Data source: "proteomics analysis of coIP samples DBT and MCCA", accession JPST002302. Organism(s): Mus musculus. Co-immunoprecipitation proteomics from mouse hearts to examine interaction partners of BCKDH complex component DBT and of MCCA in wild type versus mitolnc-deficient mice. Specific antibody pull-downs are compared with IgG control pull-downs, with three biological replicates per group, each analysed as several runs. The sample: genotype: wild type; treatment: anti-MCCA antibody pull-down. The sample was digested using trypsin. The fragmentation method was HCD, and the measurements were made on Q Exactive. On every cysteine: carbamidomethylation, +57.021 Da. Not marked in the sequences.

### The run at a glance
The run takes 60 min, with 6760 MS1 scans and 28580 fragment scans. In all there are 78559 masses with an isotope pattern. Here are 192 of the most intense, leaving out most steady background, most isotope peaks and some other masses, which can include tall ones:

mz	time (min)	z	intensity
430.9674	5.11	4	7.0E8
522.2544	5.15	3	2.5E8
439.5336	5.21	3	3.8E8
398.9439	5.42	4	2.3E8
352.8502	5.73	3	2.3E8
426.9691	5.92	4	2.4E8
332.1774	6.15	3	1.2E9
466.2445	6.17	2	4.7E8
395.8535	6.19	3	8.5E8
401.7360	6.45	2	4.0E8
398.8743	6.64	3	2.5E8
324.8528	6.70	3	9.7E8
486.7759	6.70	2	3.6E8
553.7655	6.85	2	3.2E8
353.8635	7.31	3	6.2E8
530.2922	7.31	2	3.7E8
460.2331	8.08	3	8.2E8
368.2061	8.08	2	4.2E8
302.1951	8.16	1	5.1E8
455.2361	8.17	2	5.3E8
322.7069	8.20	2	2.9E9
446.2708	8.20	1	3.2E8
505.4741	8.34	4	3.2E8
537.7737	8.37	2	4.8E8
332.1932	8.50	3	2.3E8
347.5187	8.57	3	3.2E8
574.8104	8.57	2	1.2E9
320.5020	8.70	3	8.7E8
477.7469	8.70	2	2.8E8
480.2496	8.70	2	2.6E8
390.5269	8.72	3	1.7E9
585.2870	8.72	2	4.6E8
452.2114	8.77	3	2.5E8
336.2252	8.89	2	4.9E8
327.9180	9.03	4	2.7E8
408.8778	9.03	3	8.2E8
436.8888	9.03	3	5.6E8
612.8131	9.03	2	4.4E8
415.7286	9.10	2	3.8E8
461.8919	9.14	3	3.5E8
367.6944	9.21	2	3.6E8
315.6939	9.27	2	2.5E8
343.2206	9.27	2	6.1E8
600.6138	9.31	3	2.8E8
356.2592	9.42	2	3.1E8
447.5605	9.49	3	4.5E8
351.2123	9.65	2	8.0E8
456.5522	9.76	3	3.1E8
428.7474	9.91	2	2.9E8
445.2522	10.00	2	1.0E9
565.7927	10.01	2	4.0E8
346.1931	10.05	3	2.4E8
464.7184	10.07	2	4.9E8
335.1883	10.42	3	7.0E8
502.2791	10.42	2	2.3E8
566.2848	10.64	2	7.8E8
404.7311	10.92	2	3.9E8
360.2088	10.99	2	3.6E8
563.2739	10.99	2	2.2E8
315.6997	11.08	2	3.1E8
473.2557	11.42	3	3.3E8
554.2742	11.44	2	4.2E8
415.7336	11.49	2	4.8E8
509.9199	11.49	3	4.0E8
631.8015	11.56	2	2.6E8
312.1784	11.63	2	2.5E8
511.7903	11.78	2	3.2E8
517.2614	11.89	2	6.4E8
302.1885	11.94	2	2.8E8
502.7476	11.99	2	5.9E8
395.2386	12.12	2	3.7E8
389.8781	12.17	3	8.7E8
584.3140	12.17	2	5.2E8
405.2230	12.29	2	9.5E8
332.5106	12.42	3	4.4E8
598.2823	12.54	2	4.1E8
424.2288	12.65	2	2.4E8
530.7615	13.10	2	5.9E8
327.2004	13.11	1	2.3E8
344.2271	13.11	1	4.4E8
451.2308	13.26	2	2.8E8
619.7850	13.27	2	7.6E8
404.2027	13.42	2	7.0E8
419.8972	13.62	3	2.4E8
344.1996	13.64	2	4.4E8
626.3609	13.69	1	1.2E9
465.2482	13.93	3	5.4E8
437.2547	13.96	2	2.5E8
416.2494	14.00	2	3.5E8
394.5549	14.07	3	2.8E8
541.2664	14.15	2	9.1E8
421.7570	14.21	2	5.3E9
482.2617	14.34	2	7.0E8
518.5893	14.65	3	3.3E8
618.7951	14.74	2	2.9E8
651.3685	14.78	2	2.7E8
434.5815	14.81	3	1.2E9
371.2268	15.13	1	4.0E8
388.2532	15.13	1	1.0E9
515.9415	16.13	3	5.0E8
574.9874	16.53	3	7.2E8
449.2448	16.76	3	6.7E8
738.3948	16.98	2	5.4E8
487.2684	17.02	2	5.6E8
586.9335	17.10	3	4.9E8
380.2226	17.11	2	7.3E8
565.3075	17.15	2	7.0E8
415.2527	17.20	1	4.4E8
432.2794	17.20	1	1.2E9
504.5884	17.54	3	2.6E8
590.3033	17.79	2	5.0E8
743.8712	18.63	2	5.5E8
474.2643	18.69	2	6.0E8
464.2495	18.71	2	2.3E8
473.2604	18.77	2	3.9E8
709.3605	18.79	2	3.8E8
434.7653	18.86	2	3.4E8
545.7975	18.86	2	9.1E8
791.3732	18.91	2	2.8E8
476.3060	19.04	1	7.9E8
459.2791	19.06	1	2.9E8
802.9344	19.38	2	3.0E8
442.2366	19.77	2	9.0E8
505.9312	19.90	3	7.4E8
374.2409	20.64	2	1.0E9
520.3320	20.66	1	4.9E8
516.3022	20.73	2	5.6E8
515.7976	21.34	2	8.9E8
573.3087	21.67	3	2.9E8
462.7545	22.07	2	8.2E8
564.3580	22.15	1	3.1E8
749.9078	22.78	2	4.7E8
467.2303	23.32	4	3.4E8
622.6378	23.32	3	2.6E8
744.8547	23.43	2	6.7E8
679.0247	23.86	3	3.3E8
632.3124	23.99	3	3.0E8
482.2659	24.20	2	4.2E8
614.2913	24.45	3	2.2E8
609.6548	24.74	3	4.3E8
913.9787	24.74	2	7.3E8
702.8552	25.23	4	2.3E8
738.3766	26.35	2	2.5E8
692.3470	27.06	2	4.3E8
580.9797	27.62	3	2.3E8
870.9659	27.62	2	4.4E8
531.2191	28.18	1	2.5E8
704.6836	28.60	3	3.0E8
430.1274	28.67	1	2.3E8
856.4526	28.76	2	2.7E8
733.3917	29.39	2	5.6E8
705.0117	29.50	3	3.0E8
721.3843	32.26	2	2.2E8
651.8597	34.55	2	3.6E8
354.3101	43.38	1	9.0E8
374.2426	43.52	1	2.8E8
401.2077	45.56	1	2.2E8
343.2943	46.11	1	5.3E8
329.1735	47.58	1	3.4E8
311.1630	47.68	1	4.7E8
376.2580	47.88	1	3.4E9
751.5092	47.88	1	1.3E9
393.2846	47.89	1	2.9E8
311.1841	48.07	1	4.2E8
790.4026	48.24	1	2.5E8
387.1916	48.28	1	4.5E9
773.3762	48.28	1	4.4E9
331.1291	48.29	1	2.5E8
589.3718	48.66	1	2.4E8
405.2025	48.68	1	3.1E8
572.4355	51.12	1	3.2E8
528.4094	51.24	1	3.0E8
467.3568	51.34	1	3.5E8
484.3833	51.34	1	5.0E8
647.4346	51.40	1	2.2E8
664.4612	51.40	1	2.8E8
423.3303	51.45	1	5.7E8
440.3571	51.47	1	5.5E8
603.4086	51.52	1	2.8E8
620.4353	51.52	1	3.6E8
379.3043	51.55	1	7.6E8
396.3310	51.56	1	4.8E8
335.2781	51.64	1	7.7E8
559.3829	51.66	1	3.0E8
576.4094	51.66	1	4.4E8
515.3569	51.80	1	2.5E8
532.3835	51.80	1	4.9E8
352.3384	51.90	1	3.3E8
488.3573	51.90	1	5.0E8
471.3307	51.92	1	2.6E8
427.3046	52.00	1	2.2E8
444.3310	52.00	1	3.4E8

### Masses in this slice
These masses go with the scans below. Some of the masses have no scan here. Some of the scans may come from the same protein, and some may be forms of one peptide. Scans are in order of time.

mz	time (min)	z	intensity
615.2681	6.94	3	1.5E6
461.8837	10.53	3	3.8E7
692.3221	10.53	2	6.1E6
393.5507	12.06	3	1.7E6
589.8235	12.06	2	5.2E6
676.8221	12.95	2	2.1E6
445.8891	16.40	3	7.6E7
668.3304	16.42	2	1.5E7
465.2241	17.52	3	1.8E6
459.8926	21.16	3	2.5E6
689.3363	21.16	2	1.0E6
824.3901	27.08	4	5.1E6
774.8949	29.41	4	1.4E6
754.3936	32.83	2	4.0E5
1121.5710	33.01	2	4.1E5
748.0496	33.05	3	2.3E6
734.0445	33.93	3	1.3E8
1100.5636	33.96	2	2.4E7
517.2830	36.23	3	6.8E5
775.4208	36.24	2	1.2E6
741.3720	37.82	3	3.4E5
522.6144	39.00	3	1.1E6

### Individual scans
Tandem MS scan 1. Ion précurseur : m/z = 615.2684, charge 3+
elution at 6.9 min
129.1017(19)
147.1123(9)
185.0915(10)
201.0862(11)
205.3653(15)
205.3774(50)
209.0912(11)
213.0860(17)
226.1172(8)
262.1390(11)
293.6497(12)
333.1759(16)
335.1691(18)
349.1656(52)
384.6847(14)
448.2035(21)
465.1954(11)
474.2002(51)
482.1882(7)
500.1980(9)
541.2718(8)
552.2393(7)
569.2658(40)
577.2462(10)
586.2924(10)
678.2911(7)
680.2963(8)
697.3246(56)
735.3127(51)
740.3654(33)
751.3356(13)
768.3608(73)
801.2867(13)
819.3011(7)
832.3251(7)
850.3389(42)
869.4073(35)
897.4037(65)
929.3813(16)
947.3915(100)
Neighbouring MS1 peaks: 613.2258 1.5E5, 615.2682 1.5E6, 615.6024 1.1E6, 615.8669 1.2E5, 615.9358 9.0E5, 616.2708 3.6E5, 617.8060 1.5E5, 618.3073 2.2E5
Ion assignments: 147.1123: y1, 262.1390: y2, 333.1759: y3, 448.2035: y4, 577.2462: y5, 678.2911: y6, 735.3127: y7, 850.3389: y8, 947.3915: y9, 474.2002: y9^2, 569.2658: b4, 697.3246: b5, 349.1656: b5^2, 768.3608: b6, 384.6847: b6^2, 897.4037: b7, 129.1017: y1-18, 832.3251: y8-18, 929.3813: y9-18, 465.1954: y9-18^2, 552.2393: b4-17, 680.2963: b5-17, 751.3356: b6-17, 541.2718: a4, 740.3654: a6, 869.4073: a7, 185.0915: internal-PD-28, 201.0862: internal-AE, 213.0860: internal-PD, 500.1980: internal-PDGTE
Match: (+26)-QREEQAEPDGTEDADK
Estimated probability: 85%

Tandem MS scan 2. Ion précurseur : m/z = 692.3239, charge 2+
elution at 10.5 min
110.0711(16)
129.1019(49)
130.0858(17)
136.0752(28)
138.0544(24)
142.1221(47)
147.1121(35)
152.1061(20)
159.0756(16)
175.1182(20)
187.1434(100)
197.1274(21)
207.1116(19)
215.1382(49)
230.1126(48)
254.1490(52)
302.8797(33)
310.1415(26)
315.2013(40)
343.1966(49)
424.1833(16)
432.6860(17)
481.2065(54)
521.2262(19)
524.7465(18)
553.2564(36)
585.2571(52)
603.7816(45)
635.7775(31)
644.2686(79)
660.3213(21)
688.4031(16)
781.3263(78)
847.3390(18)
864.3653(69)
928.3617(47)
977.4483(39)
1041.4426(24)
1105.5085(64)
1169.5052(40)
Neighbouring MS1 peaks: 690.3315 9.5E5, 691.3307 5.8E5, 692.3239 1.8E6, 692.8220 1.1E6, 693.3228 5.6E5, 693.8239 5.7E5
Ion assignments: 147.1121: y1, 310.1415: y2, 424.1833: y3, 481.2065: y4, 644.2686: y5, 781.3263: y6, 928.3617: y7, 1041.4426: y8, 521.2262: y8^2, 1169.5052: y10, 585.2571: y10^2, 635.7775: y11^2, 215.1382: b2, 343.1966: b4, 129.1019: y1-18, 130.0858: y1-17, 864.3653: y7-64, 977.4483: y8-64, 1105.5085: y10-64, 553.2564: y10-64^2, 603.7816: y11-64^2, 197.1274: b2-18, 254.1490: b3-18, 187.1434: a2, 315.2013: a4, 660.3213: prec-64^2, 159.0756: internal-TG, 230.1126: internal-TGA, 110.0711: H immonium, 136.0752: Y immonium
Match: LTGAIM(ox)HYGNM(diox)K
Estimated probability: 90%

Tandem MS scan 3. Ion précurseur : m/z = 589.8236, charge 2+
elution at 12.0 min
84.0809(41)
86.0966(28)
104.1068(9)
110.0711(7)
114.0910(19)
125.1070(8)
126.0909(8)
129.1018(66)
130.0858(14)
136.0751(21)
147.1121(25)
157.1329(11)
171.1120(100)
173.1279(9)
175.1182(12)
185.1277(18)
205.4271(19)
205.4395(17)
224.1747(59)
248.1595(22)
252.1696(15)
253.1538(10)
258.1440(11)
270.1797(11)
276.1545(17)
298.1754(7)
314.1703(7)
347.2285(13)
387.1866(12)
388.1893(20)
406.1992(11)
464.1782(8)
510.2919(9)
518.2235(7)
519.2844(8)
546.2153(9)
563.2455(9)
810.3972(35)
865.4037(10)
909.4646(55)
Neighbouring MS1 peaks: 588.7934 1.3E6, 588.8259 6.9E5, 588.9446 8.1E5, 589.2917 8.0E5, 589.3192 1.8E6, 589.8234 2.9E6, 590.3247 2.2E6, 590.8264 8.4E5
Ion assignments: 147.1121: y1, 248.1595: y2, 347.2285: y3, 510.2919: y4, 810.3972: y7, 909.4646: y8, 519.2844: y9^2, 270.1797: b2, 129.1018: y1-18, 130.0858: y1-17, 252.1696: b2-18, 253.1538: b2-17, 114.0910: a1, 464.1782: internal-GNEY, 84.0809: K-17 immonium, 136.0751: Y immonium
Match: (ac)-VKVGNEYVTK
Estimated probability: 85%

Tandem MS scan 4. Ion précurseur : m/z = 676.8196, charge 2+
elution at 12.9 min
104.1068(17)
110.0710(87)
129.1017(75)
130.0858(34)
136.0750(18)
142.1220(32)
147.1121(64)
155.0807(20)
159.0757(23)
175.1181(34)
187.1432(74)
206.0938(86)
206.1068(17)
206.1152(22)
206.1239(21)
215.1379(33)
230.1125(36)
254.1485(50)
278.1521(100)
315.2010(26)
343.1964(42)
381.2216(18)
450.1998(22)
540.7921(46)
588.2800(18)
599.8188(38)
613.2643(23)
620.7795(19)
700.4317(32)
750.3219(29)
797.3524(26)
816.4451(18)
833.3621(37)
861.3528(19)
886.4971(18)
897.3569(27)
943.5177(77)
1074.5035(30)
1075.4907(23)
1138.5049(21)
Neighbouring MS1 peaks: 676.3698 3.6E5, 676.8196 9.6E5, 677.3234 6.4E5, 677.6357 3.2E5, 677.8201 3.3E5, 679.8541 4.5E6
Relative to scan 2, this peptide measures about 31.01 Da lighter. Recurring here: scan 2's b2, b4 and y1. Moved by the same mass: that scan's y4 to 450.1998, y5 to 613.2643, y6 to 750.3219, y7 to 897.3569, y10 to 1138.5049.
Ion assignments: 147.1121: y1, 278.1521: y2, 450.1998: y4, 613.2643: y5, 750.3219: y6, 897.3569: y7, 1138.5049: y10, 215.1379: b2, 343.1964: b4, 1075.4907: b10, 129.1017: y1-18, 130.0858: y1-17, 833.3621: y7-64, 1074.5035: y10-64, 254.1485: b3-18, 187.1432: a2, 315.2010: a4, 159.0757: internal-TG, 230.1125: internal-TGA, 110.0710: H immonium, 136.0750: Y immonium
Match: LTGAIM(ox)HYGN(deam)MK
Estimated probability: 98%

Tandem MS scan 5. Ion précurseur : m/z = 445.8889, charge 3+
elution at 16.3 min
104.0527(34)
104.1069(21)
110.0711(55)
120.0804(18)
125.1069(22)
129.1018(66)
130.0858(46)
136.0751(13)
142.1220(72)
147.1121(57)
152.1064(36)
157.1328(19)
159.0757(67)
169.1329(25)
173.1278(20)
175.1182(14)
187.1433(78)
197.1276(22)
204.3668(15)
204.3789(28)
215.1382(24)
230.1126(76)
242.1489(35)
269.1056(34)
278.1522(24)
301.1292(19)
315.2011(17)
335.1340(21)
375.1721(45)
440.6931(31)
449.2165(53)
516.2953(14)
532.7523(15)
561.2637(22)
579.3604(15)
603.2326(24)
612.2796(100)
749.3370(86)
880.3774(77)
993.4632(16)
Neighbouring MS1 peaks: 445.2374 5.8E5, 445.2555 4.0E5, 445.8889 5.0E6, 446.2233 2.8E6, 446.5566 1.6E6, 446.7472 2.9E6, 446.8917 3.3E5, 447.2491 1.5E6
Against scan 4, the neutral mass is about 16.98 Da lighter. Recurring here: scan 4's b2, y1 and y2. Shifted by that mass: that scan's y7 to 880.3774.
Ion assignments: 147.1121: y1, 278.1522: y2, 449.2165: y4, 612.2796: y5, 749.3370: y6, 375.1721: y6^2, 880.3774: y7, 440.6931: y7^2, 993.4632: y8, 532.7523: y9^2, 561.2637: y10^2, 215.1382: b2, 129.1018: y1-18, 130.0858: y1-17, 197.1276: b2-18, 187.1433: a2, 159.0757: internal-TG, 230.1126: internal-TGA, 242.1489: internal-GAI, 269.1056: internal-MH, 301.1292: internal-HY, 335.1340: internal-YGN, 104.0527: M immonium, 110.0711: H immonium, 136.0751: Y immonium
Match: LTGAIMHYGNMK
Estimated probability: 99%

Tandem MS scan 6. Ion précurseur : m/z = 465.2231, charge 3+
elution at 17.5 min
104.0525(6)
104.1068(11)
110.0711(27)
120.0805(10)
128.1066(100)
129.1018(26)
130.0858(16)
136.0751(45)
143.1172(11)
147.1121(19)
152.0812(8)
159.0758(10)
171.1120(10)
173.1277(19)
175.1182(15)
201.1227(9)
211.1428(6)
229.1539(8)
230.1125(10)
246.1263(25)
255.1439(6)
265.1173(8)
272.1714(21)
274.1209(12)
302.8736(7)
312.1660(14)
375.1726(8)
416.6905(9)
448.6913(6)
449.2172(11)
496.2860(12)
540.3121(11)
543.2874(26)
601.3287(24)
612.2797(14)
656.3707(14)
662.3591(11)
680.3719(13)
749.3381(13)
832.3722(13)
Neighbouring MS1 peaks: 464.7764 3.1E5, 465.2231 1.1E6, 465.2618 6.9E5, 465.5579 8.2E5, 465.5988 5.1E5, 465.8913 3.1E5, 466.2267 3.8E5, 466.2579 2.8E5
Ion assignments: 147.1121: y1, 449.2172: y4, 612.2797: y5, 749.3381: y6, 375.1726: y6^2, 448.6913: y7^2, 129.1018: y1-18, 130.0858: y1-17, 832.3722: y7-64, 416.6905: y7-64^2, 128.1066: a1, 229.1539: a2, 159.0758: internal-TG, 230.1125: internal-TGA, 104.0525: M immonium, 110.0711: H immonium, 136.0751: Y immonium
Match: (ac)-LTGAIM(ox)HYGNMK
Estimated probability: 35%

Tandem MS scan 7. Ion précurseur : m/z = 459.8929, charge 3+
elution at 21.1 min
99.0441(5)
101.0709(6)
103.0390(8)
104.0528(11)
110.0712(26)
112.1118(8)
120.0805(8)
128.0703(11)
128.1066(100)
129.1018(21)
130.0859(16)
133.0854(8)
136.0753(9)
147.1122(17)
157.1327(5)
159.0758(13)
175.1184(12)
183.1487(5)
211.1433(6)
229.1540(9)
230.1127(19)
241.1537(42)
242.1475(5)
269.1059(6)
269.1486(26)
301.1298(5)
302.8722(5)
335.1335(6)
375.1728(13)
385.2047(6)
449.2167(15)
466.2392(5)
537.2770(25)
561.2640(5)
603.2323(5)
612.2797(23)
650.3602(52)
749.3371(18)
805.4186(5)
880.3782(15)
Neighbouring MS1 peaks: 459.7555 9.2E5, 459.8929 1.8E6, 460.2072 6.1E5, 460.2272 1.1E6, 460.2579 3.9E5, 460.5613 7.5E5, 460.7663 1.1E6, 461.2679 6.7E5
Against scan 5, the neutral mass is about 42.01 Da heavier. Shared peaks include that scan's y1, y4, y5, y6, y6^2, y7 and y10^2.
Ion assignments: 147.1122: y1, 449.2167: y4, 612.2797: y5, 749.3371: y6, 375.1728: y6^2, 880.3782: y7, 561.2640: y10^2, 385.2047: b4, 129.1018: y1-18, 130.0859: y1-17, 128.1066: a1, 229.1540: a2, 159.0758: internal-TG, 230.1127: internal-TGA, 242.1475: internal-GAI, 269.1059: internal-MH, 301.1298: internal-HY, 335.1335: internal-YGN, 104.0528: M immonium, 110.0712: H immonium, 136.0753: Y immonium
Match: (ac)-LTGAIMHYGNMK
Estimated probability: 85%

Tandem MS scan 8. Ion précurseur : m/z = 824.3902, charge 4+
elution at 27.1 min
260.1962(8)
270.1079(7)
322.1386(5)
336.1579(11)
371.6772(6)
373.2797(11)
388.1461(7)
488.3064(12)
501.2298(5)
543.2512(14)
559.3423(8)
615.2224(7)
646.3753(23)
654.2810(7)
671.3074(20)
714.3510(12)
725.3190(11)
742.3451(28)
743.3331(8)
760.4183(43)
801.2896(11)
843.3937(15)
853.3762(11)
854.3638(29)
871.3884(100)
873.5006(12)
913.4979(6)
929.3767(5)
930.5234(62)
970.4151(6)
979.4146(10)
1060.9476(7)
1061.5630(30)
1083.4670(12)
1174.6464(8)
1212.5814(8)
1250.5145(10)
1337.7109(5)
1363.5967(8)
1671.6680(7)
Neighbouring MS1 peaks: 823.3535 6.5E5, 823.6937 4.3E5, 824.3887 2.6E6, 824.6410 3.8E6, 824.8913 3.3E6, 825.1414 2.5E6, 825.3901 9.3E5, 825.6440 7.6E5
Ion assignments: 260.1962: y2, 373.2797: y3, 488.3064: y4, 559.3423: y5, 646.3753: y6, 760.4183: y7, 873.5006: y8, 930.5234: y9, 1061.5630: y10, 1174.6464: y11, 1337.7109: y12, 1212.5814: y23^2, 543.2512: b4, 671.3074: b5, 336.1579: b5^2, 742.3451: b6, 371.6772: b6^2, 871.3884: b7, 1083.4670: b9, 1671.6680: b15, 979.4146: b18^2, 1060.9476: b19^2, 913.4979: y9-17, 654.2810: b5-17, 725.3190: b6-17, 853.3762: b7-18, 854.3638: b7-17, 970.4151: b18-18^2, 714.3510: a6, 843.3937: a7, 270.1079: internal-PDG, 322.1386: internal-SAY, 388.1461: internal-NSAD, 615.2224: internal-PDGTED
Match: QREEQAEPDGTEDADKSAYLMGLNSADLLK
Estimated probability: 99%

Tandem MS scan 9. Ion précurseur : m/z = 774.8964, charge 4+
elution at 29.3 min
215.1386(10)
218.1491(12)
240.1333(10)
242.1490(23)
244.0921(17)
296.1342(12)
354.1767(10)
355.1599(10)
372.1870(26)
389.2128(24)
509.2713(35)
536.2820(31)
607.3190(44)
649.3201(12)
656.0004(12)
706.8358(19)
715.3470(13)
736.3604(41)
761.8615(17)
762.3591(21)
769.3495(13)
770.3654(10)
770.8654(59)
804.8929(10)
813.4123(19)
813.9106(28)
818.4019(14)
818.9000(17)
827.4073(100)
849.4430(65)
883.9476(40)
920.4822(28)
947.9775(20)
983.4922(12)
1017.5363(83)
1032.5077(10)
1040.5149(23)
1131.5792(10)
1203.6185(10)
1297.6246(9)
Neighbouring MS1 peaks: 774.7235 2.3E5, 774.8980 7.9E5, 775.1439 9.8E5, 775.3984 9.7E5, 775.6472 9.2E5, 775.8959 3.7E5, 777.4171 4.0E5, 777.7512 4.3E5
Ion assignments: 218.1491: y2, 389.2128: y4, 536.2820: y5, 607.3190: y6, 736.3604: y7, 849.4430: y8, 920.4822: y9, 1017.5363: y10, 509.2713: y10^2, 1131.5792: y11, 372.1870: b3, 769.3495: b7, 1297.6246: b12, 649.3201: b12^2, 706.8358: b13^2, 770.8654: b14^2, 827.4073: b15^2, 883.9476: b16^2, 947.9775: b17^2, 983.4922: b18^2, 656.0004: b18^3, 1040.5149: b19^2, 240.1333: b2-18, 354.1767: b3-18, 355.1599: b3-17, 761.8615: b14-18^2, 818.4019: b15-18^2, 818.9000: b15-17^2, 215.1386: internal-TL, 242.1490: internal-QI, 244.0921: internal-EN, 762.3591: b14-18^2+i
Match: KENPNAN(deam)KGTLEDQIIQANPALEAFGNAK
Estimated probability: 50%
Also possible: KENPN(deam)ANKGTLEDQIIQANPALEAFGNAK, 45%
The site of the modification is ambiguous.

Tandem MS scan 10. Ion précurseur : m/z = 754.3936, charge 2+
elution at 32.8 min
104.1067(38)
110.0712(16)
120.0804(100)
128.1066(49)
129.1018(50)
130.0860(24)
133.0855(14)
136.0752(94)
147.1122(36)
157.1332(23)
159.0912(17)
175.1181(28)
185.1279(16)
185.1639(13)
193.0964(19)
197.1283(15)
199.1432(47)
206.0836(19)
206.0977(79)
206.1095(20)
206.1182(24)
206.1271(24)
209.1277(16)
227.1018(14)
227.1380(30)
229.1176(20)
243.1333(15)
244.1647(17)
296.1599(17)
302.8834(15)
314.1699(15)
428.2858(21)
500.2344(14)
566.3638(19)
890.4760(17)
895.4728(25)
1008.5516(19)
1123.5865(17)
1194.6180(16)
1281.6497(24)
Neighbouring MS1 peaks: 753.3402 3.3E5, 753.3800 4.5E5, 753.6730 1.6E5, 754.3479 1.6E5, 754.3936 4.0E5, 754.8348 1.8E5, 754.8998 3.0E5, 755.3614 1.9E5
Ion assignments: 147.1122: y1, 895.4728: y7, 1008.5516: y8, 1123.5865: y9, 1194.6180: y10, 1281.6497: y11, 227.1380: b2, 314.1699: b3, 500.2344: b5, 129.1018: y1-18, 130.0860: y1-17, 209.1277: b2-18, 296.1599: b3-18, 128.1066: a1, 199.1432: a2, 229.1176: internal-DI, 243.1333: internal-IE, 136.0752: Y immonium
Match: (ac)-LASADIETYLLEK
Estimated probability: 75%

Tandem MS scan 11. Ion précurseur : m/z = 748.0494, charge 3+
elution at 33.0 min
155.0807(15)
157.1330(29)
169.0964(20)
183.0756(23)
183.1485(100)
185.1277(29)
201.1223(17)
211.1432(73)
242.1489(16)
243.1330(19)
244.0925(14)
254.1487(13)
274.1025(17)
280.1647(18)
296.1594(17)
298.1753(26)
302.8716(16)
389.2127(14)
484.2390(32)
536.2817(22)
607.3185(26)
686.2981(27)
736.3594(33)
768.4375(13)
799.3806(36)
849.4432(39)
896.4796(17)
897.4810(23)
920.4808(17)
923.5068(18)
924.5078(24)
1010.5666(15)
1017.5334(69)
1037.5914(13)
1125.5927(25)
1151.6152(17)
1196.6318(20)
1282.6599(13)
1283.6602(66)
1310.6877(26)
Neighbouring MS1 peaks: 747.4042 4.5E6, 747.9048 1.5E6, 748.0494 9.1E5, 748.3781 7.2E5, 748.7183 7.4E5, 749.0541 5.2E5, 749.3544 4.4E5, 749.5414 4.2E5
Ion assignments: 389.2127: y4, 536.2817: y5, 607.3185: y6, 736.3594: y7, 849.4432: y8, 920.4808: y9, 1017.5334: y10, 686.2981: b6, 799.3806: b7, 201.1223: y2-17, 183.0756: b2-18, 296.1594: b3-18
Match: (ac)-GTLEDQIIQANPALEAFGNAK
Estimated probability: 40%

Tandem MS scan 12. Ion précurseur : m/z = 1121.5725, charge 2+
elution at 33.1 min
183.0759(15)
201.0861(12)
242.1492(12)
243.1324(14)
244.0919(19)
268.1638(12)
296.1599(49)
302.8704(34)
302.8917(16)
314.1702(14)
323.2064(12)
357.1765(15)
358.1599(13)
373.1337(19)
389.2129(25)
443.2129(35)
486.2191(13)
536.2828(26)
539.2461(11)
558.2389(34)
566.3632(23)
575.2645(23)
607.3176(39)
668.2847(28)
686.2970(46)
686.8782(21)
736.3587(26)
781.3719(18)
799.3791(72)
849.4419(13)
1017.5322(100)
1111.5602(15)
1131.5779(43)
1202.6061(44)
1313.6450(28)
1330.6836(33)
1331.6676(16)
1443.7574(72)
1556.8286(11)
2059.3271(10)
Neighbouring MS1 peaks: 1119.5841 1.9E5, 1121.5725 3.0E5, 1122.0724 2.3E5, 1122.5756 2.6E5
Ion assignments: 389.2129: y4, 536.2828: y5, 607.3176: y6, 736.3587: y7, 849.4419: y8, 1017.5322: y10, 1131.5779: y11, 1202.6061: y12, 1330.6836: y13, 1443.7574: y14, 1556.8286: y15, 201.0861: b2, 314.1702: b3, 443.2129: b4, 558.2389: b5, 686.2970: b6, 799.3791: b7, 1111.5602: b10, 1313.6450: y13-17, 183.0759: b2-18, 296.1599: b3-18, 668.2847: b6-18, 781.3719: b7-18, 242.1492: internal-QI, 243.1324: internal-LE, 244.0919: internal-DQ, 357.1765: internal-DQI, 358.1599: internal-LED, 373.1337: internal-EDQ, 486.2191: internal-LEDQ
Match: (ac)-GTLEDQIIQANPALEAFGNAK
Estimated probability: 85%

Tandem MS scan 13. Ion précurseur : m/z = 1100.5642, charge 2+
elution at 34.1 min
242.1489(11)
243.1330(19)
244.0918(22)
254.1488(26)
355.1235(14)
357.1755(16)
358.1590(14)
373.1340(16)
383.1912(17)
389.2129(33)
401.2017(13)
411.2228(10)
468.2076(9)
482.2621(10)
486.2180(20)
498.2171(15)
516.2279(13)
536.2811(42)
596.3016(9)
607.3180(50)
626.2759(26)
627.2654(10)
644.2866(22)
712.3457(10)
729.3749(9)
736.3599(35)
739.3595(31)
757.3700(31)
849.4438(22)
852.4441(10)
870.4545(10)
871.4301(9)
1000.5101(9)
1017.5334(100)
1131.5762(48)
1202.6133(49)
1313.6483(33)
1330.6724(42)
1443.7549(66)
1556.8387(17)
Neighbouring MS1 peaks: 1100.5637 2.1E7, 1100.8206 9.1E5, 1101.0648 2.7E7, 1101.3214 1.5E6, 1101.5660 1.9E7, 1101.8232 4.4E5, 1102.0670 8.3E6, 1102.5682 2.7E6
Relative to scan 12, this peptide measures about 42.02 Da lighter. Recurring here: that scan's y7, y8, y10, y11, y12, y13, y14 and y15. Moved by the same mass: that scan's b4 to 401.2017, b5 to 516.2279, b6 to 644.2866, b7 to 757.3700.
Ion assignments: 389.2129: y4, 536.2811: y5, 607.3180: y6, 736.3599: y7, 849.4438: y8, 1017.5334: y10, 1131.5762: y11, 1202.6133: y12, 1330.6724: y13, 1443.7549: y14, 1556.8387: y15, 401.2017: b4, 516.2279: b5, 644.2866: b6, 757.3700: b7, 870.4545: b8, 1000.5101: y10-17, 1313.6483: y13-17, 254.1488: b3-18, 383.1912: b4-18, 498.2171: b5-18, 626.2759: b6-18, 627.2654: b6-17, 739.3595: b7-18, 852.4441: b8-18, 729.3749: a7, 242.1489: internal-QI, 243.1330: internal-LE, 244.0918: internal-DQ, 355.1235: internal-EDQ-18, 357.1755: internal-DQI, 358.1590: internal-LED, 373.1340: internal-EDQ, 411.2228: internal-PALE, 482.2621: internal-PALEA, 486.2180: internal-LEDQ
Match: GTLEDQIIQANPALEAFGNAK
Estimated probability: 99%

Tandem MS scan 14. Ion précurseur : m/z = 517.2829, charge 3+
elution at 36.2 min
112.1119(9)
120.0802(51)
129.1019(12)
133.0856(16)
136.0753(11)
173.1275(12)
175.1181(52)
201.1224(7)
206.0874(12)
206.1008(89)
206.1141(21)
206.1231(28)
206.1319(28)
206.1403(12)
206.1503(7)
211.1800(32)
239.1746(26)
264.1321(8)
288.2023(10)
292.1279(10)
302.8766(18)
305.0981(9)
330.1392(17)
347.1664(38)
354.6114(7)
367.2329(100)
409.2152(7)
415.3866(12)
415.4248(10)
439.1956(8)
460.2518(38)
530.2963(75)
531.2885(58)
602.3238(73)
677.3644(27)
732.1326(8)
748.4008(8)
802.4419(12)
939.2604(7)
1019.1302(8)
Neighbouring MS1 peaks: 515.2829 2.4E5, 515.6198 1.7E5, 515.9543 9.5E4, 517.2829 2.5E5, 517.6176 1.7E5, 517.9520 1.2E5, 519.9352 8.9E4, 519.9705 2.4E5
Ion assignments: 175.1181: y1, 347.1664: y3, 460.2518: y4, 531.2885: y5, 602.3238: y6, 802.4419: y8, 239.1746: b2, 367.2329: b3, 530.2963: b4, 677.3644: b5, 748.4008: b6, 330.1392: y3-17, 211.1800: a2, 173.1275: internal-SI-28, 201.1224: internal-SI, 264.1321: internal-QY-28, 292.1279: internal-QY, 439.1956: internal-QYF, 120.0802: F immonium, 136.0753: Y immonium
Match: (+26)-VIQYFASIAAIGDR
Estimated probability: 90%

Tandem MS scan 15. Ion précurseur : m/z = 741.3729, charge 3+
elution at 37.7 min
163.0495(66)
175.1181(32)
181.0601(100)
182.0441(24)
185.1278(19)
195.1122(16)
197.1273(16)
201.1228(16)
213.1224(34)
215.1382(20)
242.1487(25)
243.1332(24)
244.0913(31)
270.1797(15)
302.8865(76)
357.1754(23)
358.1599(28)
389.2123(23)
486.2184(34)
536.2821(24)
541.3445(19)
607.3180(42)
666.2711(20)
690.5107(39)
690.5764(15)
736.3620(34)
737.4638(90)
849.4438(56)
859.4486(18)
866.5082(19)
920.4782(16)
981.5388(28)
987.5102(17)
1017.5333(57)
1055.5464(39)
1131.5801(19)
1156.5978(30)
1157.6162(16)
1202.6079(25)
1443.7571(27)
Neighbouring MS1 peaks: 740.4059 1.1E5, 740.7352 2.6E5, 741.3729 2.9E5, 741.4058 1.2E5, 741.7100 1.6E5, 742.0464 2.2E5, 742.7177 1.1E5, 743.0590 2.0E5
Compared with scan 13, the neutral mass is about 21.98 Da heavier. Shared peaks include scan 13's y5, y6, y7, y8, y10, y11, y12 and y14. Shifted by that mass: scan 13's b6 to 666.2711.
Ion assignments: 389.2123: y4, 195.1122: y4^2, 536.2821: y5, 607.3180: y6, 736.3620: y7, 849.4438: y8, 920.4782: y9, 1017.5333: y10, 1131.5801: y11, 1202.6079: y12, 1443.7571: y14, 666.2711: b6, 201.1228: y2-17, 357.1754: internal-DQI
Match: GTLEDQIIQANPALEAFGNAK, carrying a sodium ion in place of a proton (+21.982 Da) at an undetermined site
Estimated probability: 90%

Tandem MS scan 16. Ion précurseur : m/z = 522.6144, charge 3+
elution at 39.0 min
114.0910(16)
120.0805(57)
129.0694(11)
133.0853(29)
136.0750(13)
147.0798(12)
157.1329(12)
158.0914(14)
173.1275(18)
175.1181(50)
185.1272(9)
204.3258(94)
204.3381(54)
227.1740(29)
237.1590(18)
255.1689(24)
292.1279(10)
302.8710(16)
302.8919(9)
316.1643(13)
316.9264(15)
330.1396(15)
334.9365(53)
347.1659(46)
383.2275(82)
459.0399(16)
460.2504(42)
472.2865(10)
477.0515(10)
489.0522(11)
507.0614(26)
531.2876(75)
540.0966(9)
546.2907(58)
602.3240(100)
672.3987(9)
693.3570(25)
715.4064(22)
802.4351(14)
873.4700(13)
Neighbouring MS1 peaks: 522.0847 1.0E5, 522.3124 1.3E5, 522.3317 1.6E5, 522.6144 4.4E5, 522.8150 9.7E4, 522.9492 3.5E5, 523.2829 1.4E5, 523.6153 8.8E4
Against scan 14, this peptide measures about 15.99 Da heavier. Shared peaks include scan 14's y1, y3, y4, y5, y6 and y8. Moved by the same mass: that scan's b2 to 255.1689, b3 to 383.2275, b4 to 546.2907, b5 to 693.3570.
Ion assignments: 175.1181: y1, 347.1659: y3, 460.2504: y4, 531.2876: y5, 602.3240: y6, 715.4064: y7, 802.4351: y8, 873.4700: y9, 255.1689: b2, 383.2275: b3, 546.2907: b4, 693.3570: b5, 158.0914: y1-17, 330.1396: y3-17, 237.1590: b2-18, 114.0910: a1, 227.1740: a2, 157.1329: internal-IA-28, 185.1272: internal-IA, 292.1279: internal-QY, 120.0805: F immonium, 136.0750: Y immonium
Match: (ac)-VIQYFASIAAIGDR
Estimated probability: 90%

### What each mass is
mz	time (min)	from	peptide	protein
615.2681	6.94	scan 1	(+26)-QREEQAEPDGTEDADK	Myh6
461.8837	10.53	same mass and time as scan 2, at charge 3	LTGAIM(ox)HYGNM(diox)K	Myh6
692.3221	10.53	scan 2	LTGAIM(ox)HYGNM(diox)K	Myh6
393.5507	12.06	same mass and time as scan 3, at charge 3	(ac)-VKVGNEYVTK	Myh6 (or a close relative)
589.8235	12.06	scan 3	(ac)-VKVGNEYVTK	Myh6 (or a close relative)
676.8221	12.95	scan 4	LTGAIM(ox)HYGN(deam)MK	Myh6
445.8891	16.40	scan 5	LTGAIMHYGNMK	Myh6
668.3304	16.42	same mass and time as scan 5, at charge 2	LTGAIMHYGNMK	Myh6
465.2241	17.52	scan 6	(ac)-LTGAIM(ox)HYGNMK (only a guess)	Myh6, if the peptide is right
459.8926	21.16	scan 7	(ac)-LTGAIMHYGNMK	Myh6
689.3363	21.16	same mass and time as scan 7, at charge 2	(ac)-LTGAIMHYGNMK	Myh6
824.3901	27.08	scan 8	QREEQAEPDGTEDADKSAYLMGLNSADLLK	Myh6
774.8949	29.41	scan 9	KENPNAN(deam)KGTLEDQIIQANPALEAFGNAK (site uncertain)	Myh6
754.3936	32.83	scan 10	(ac)-LASADIETYLLEK (uncertain)	Myh6 (or a close relative), if the peptide is right
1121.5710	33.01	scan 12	(ac)-GTLEDQIIQANPALEAFGNAK	Myh6 (or a close relative)
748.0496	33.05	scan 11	(ac)-GTLEDQIIQANPALEAFGNAK (only a guess)	Myh6 (or a close relative), if the peptide is right
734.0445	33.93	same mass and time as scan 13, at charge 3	GTLEDQIIQANPALEAFGNAK	Myh6 (or a close relative)
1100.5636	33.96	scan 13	GTLEDQIIQANPALEAFGNAK	Myh6 (or a close relative)
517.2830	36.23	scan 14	(+26)-VIQYFASIAAIGDR	Myh6
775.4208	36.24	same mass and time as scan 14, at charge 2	(+26)-VIQYFASIAAIGDR	Myh6
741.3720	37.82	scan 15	GTLEDQIIQANPALEAFGNAK and a sodium ion in place of a proton (+21.982 Da), position not fixed by the fragments	Myh6 (or a close relative)
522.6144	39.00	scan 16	(ac)-VIQYFASIAAIGDR	Myh6

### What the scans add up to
- Scans 1, 2, 3, 4, 5, 7, 8, 9, 12, 13, 14, 15 and 16: 7 peptides of Myosin-6 (Myh6, Q02566). These scans cover residues 191-204, 207-235, 353-364, 369-398 and 405-414 of its 1938 residues. 2 of the peptides could also come from a close relative. Scans 6, 10 and 11 may belong here too.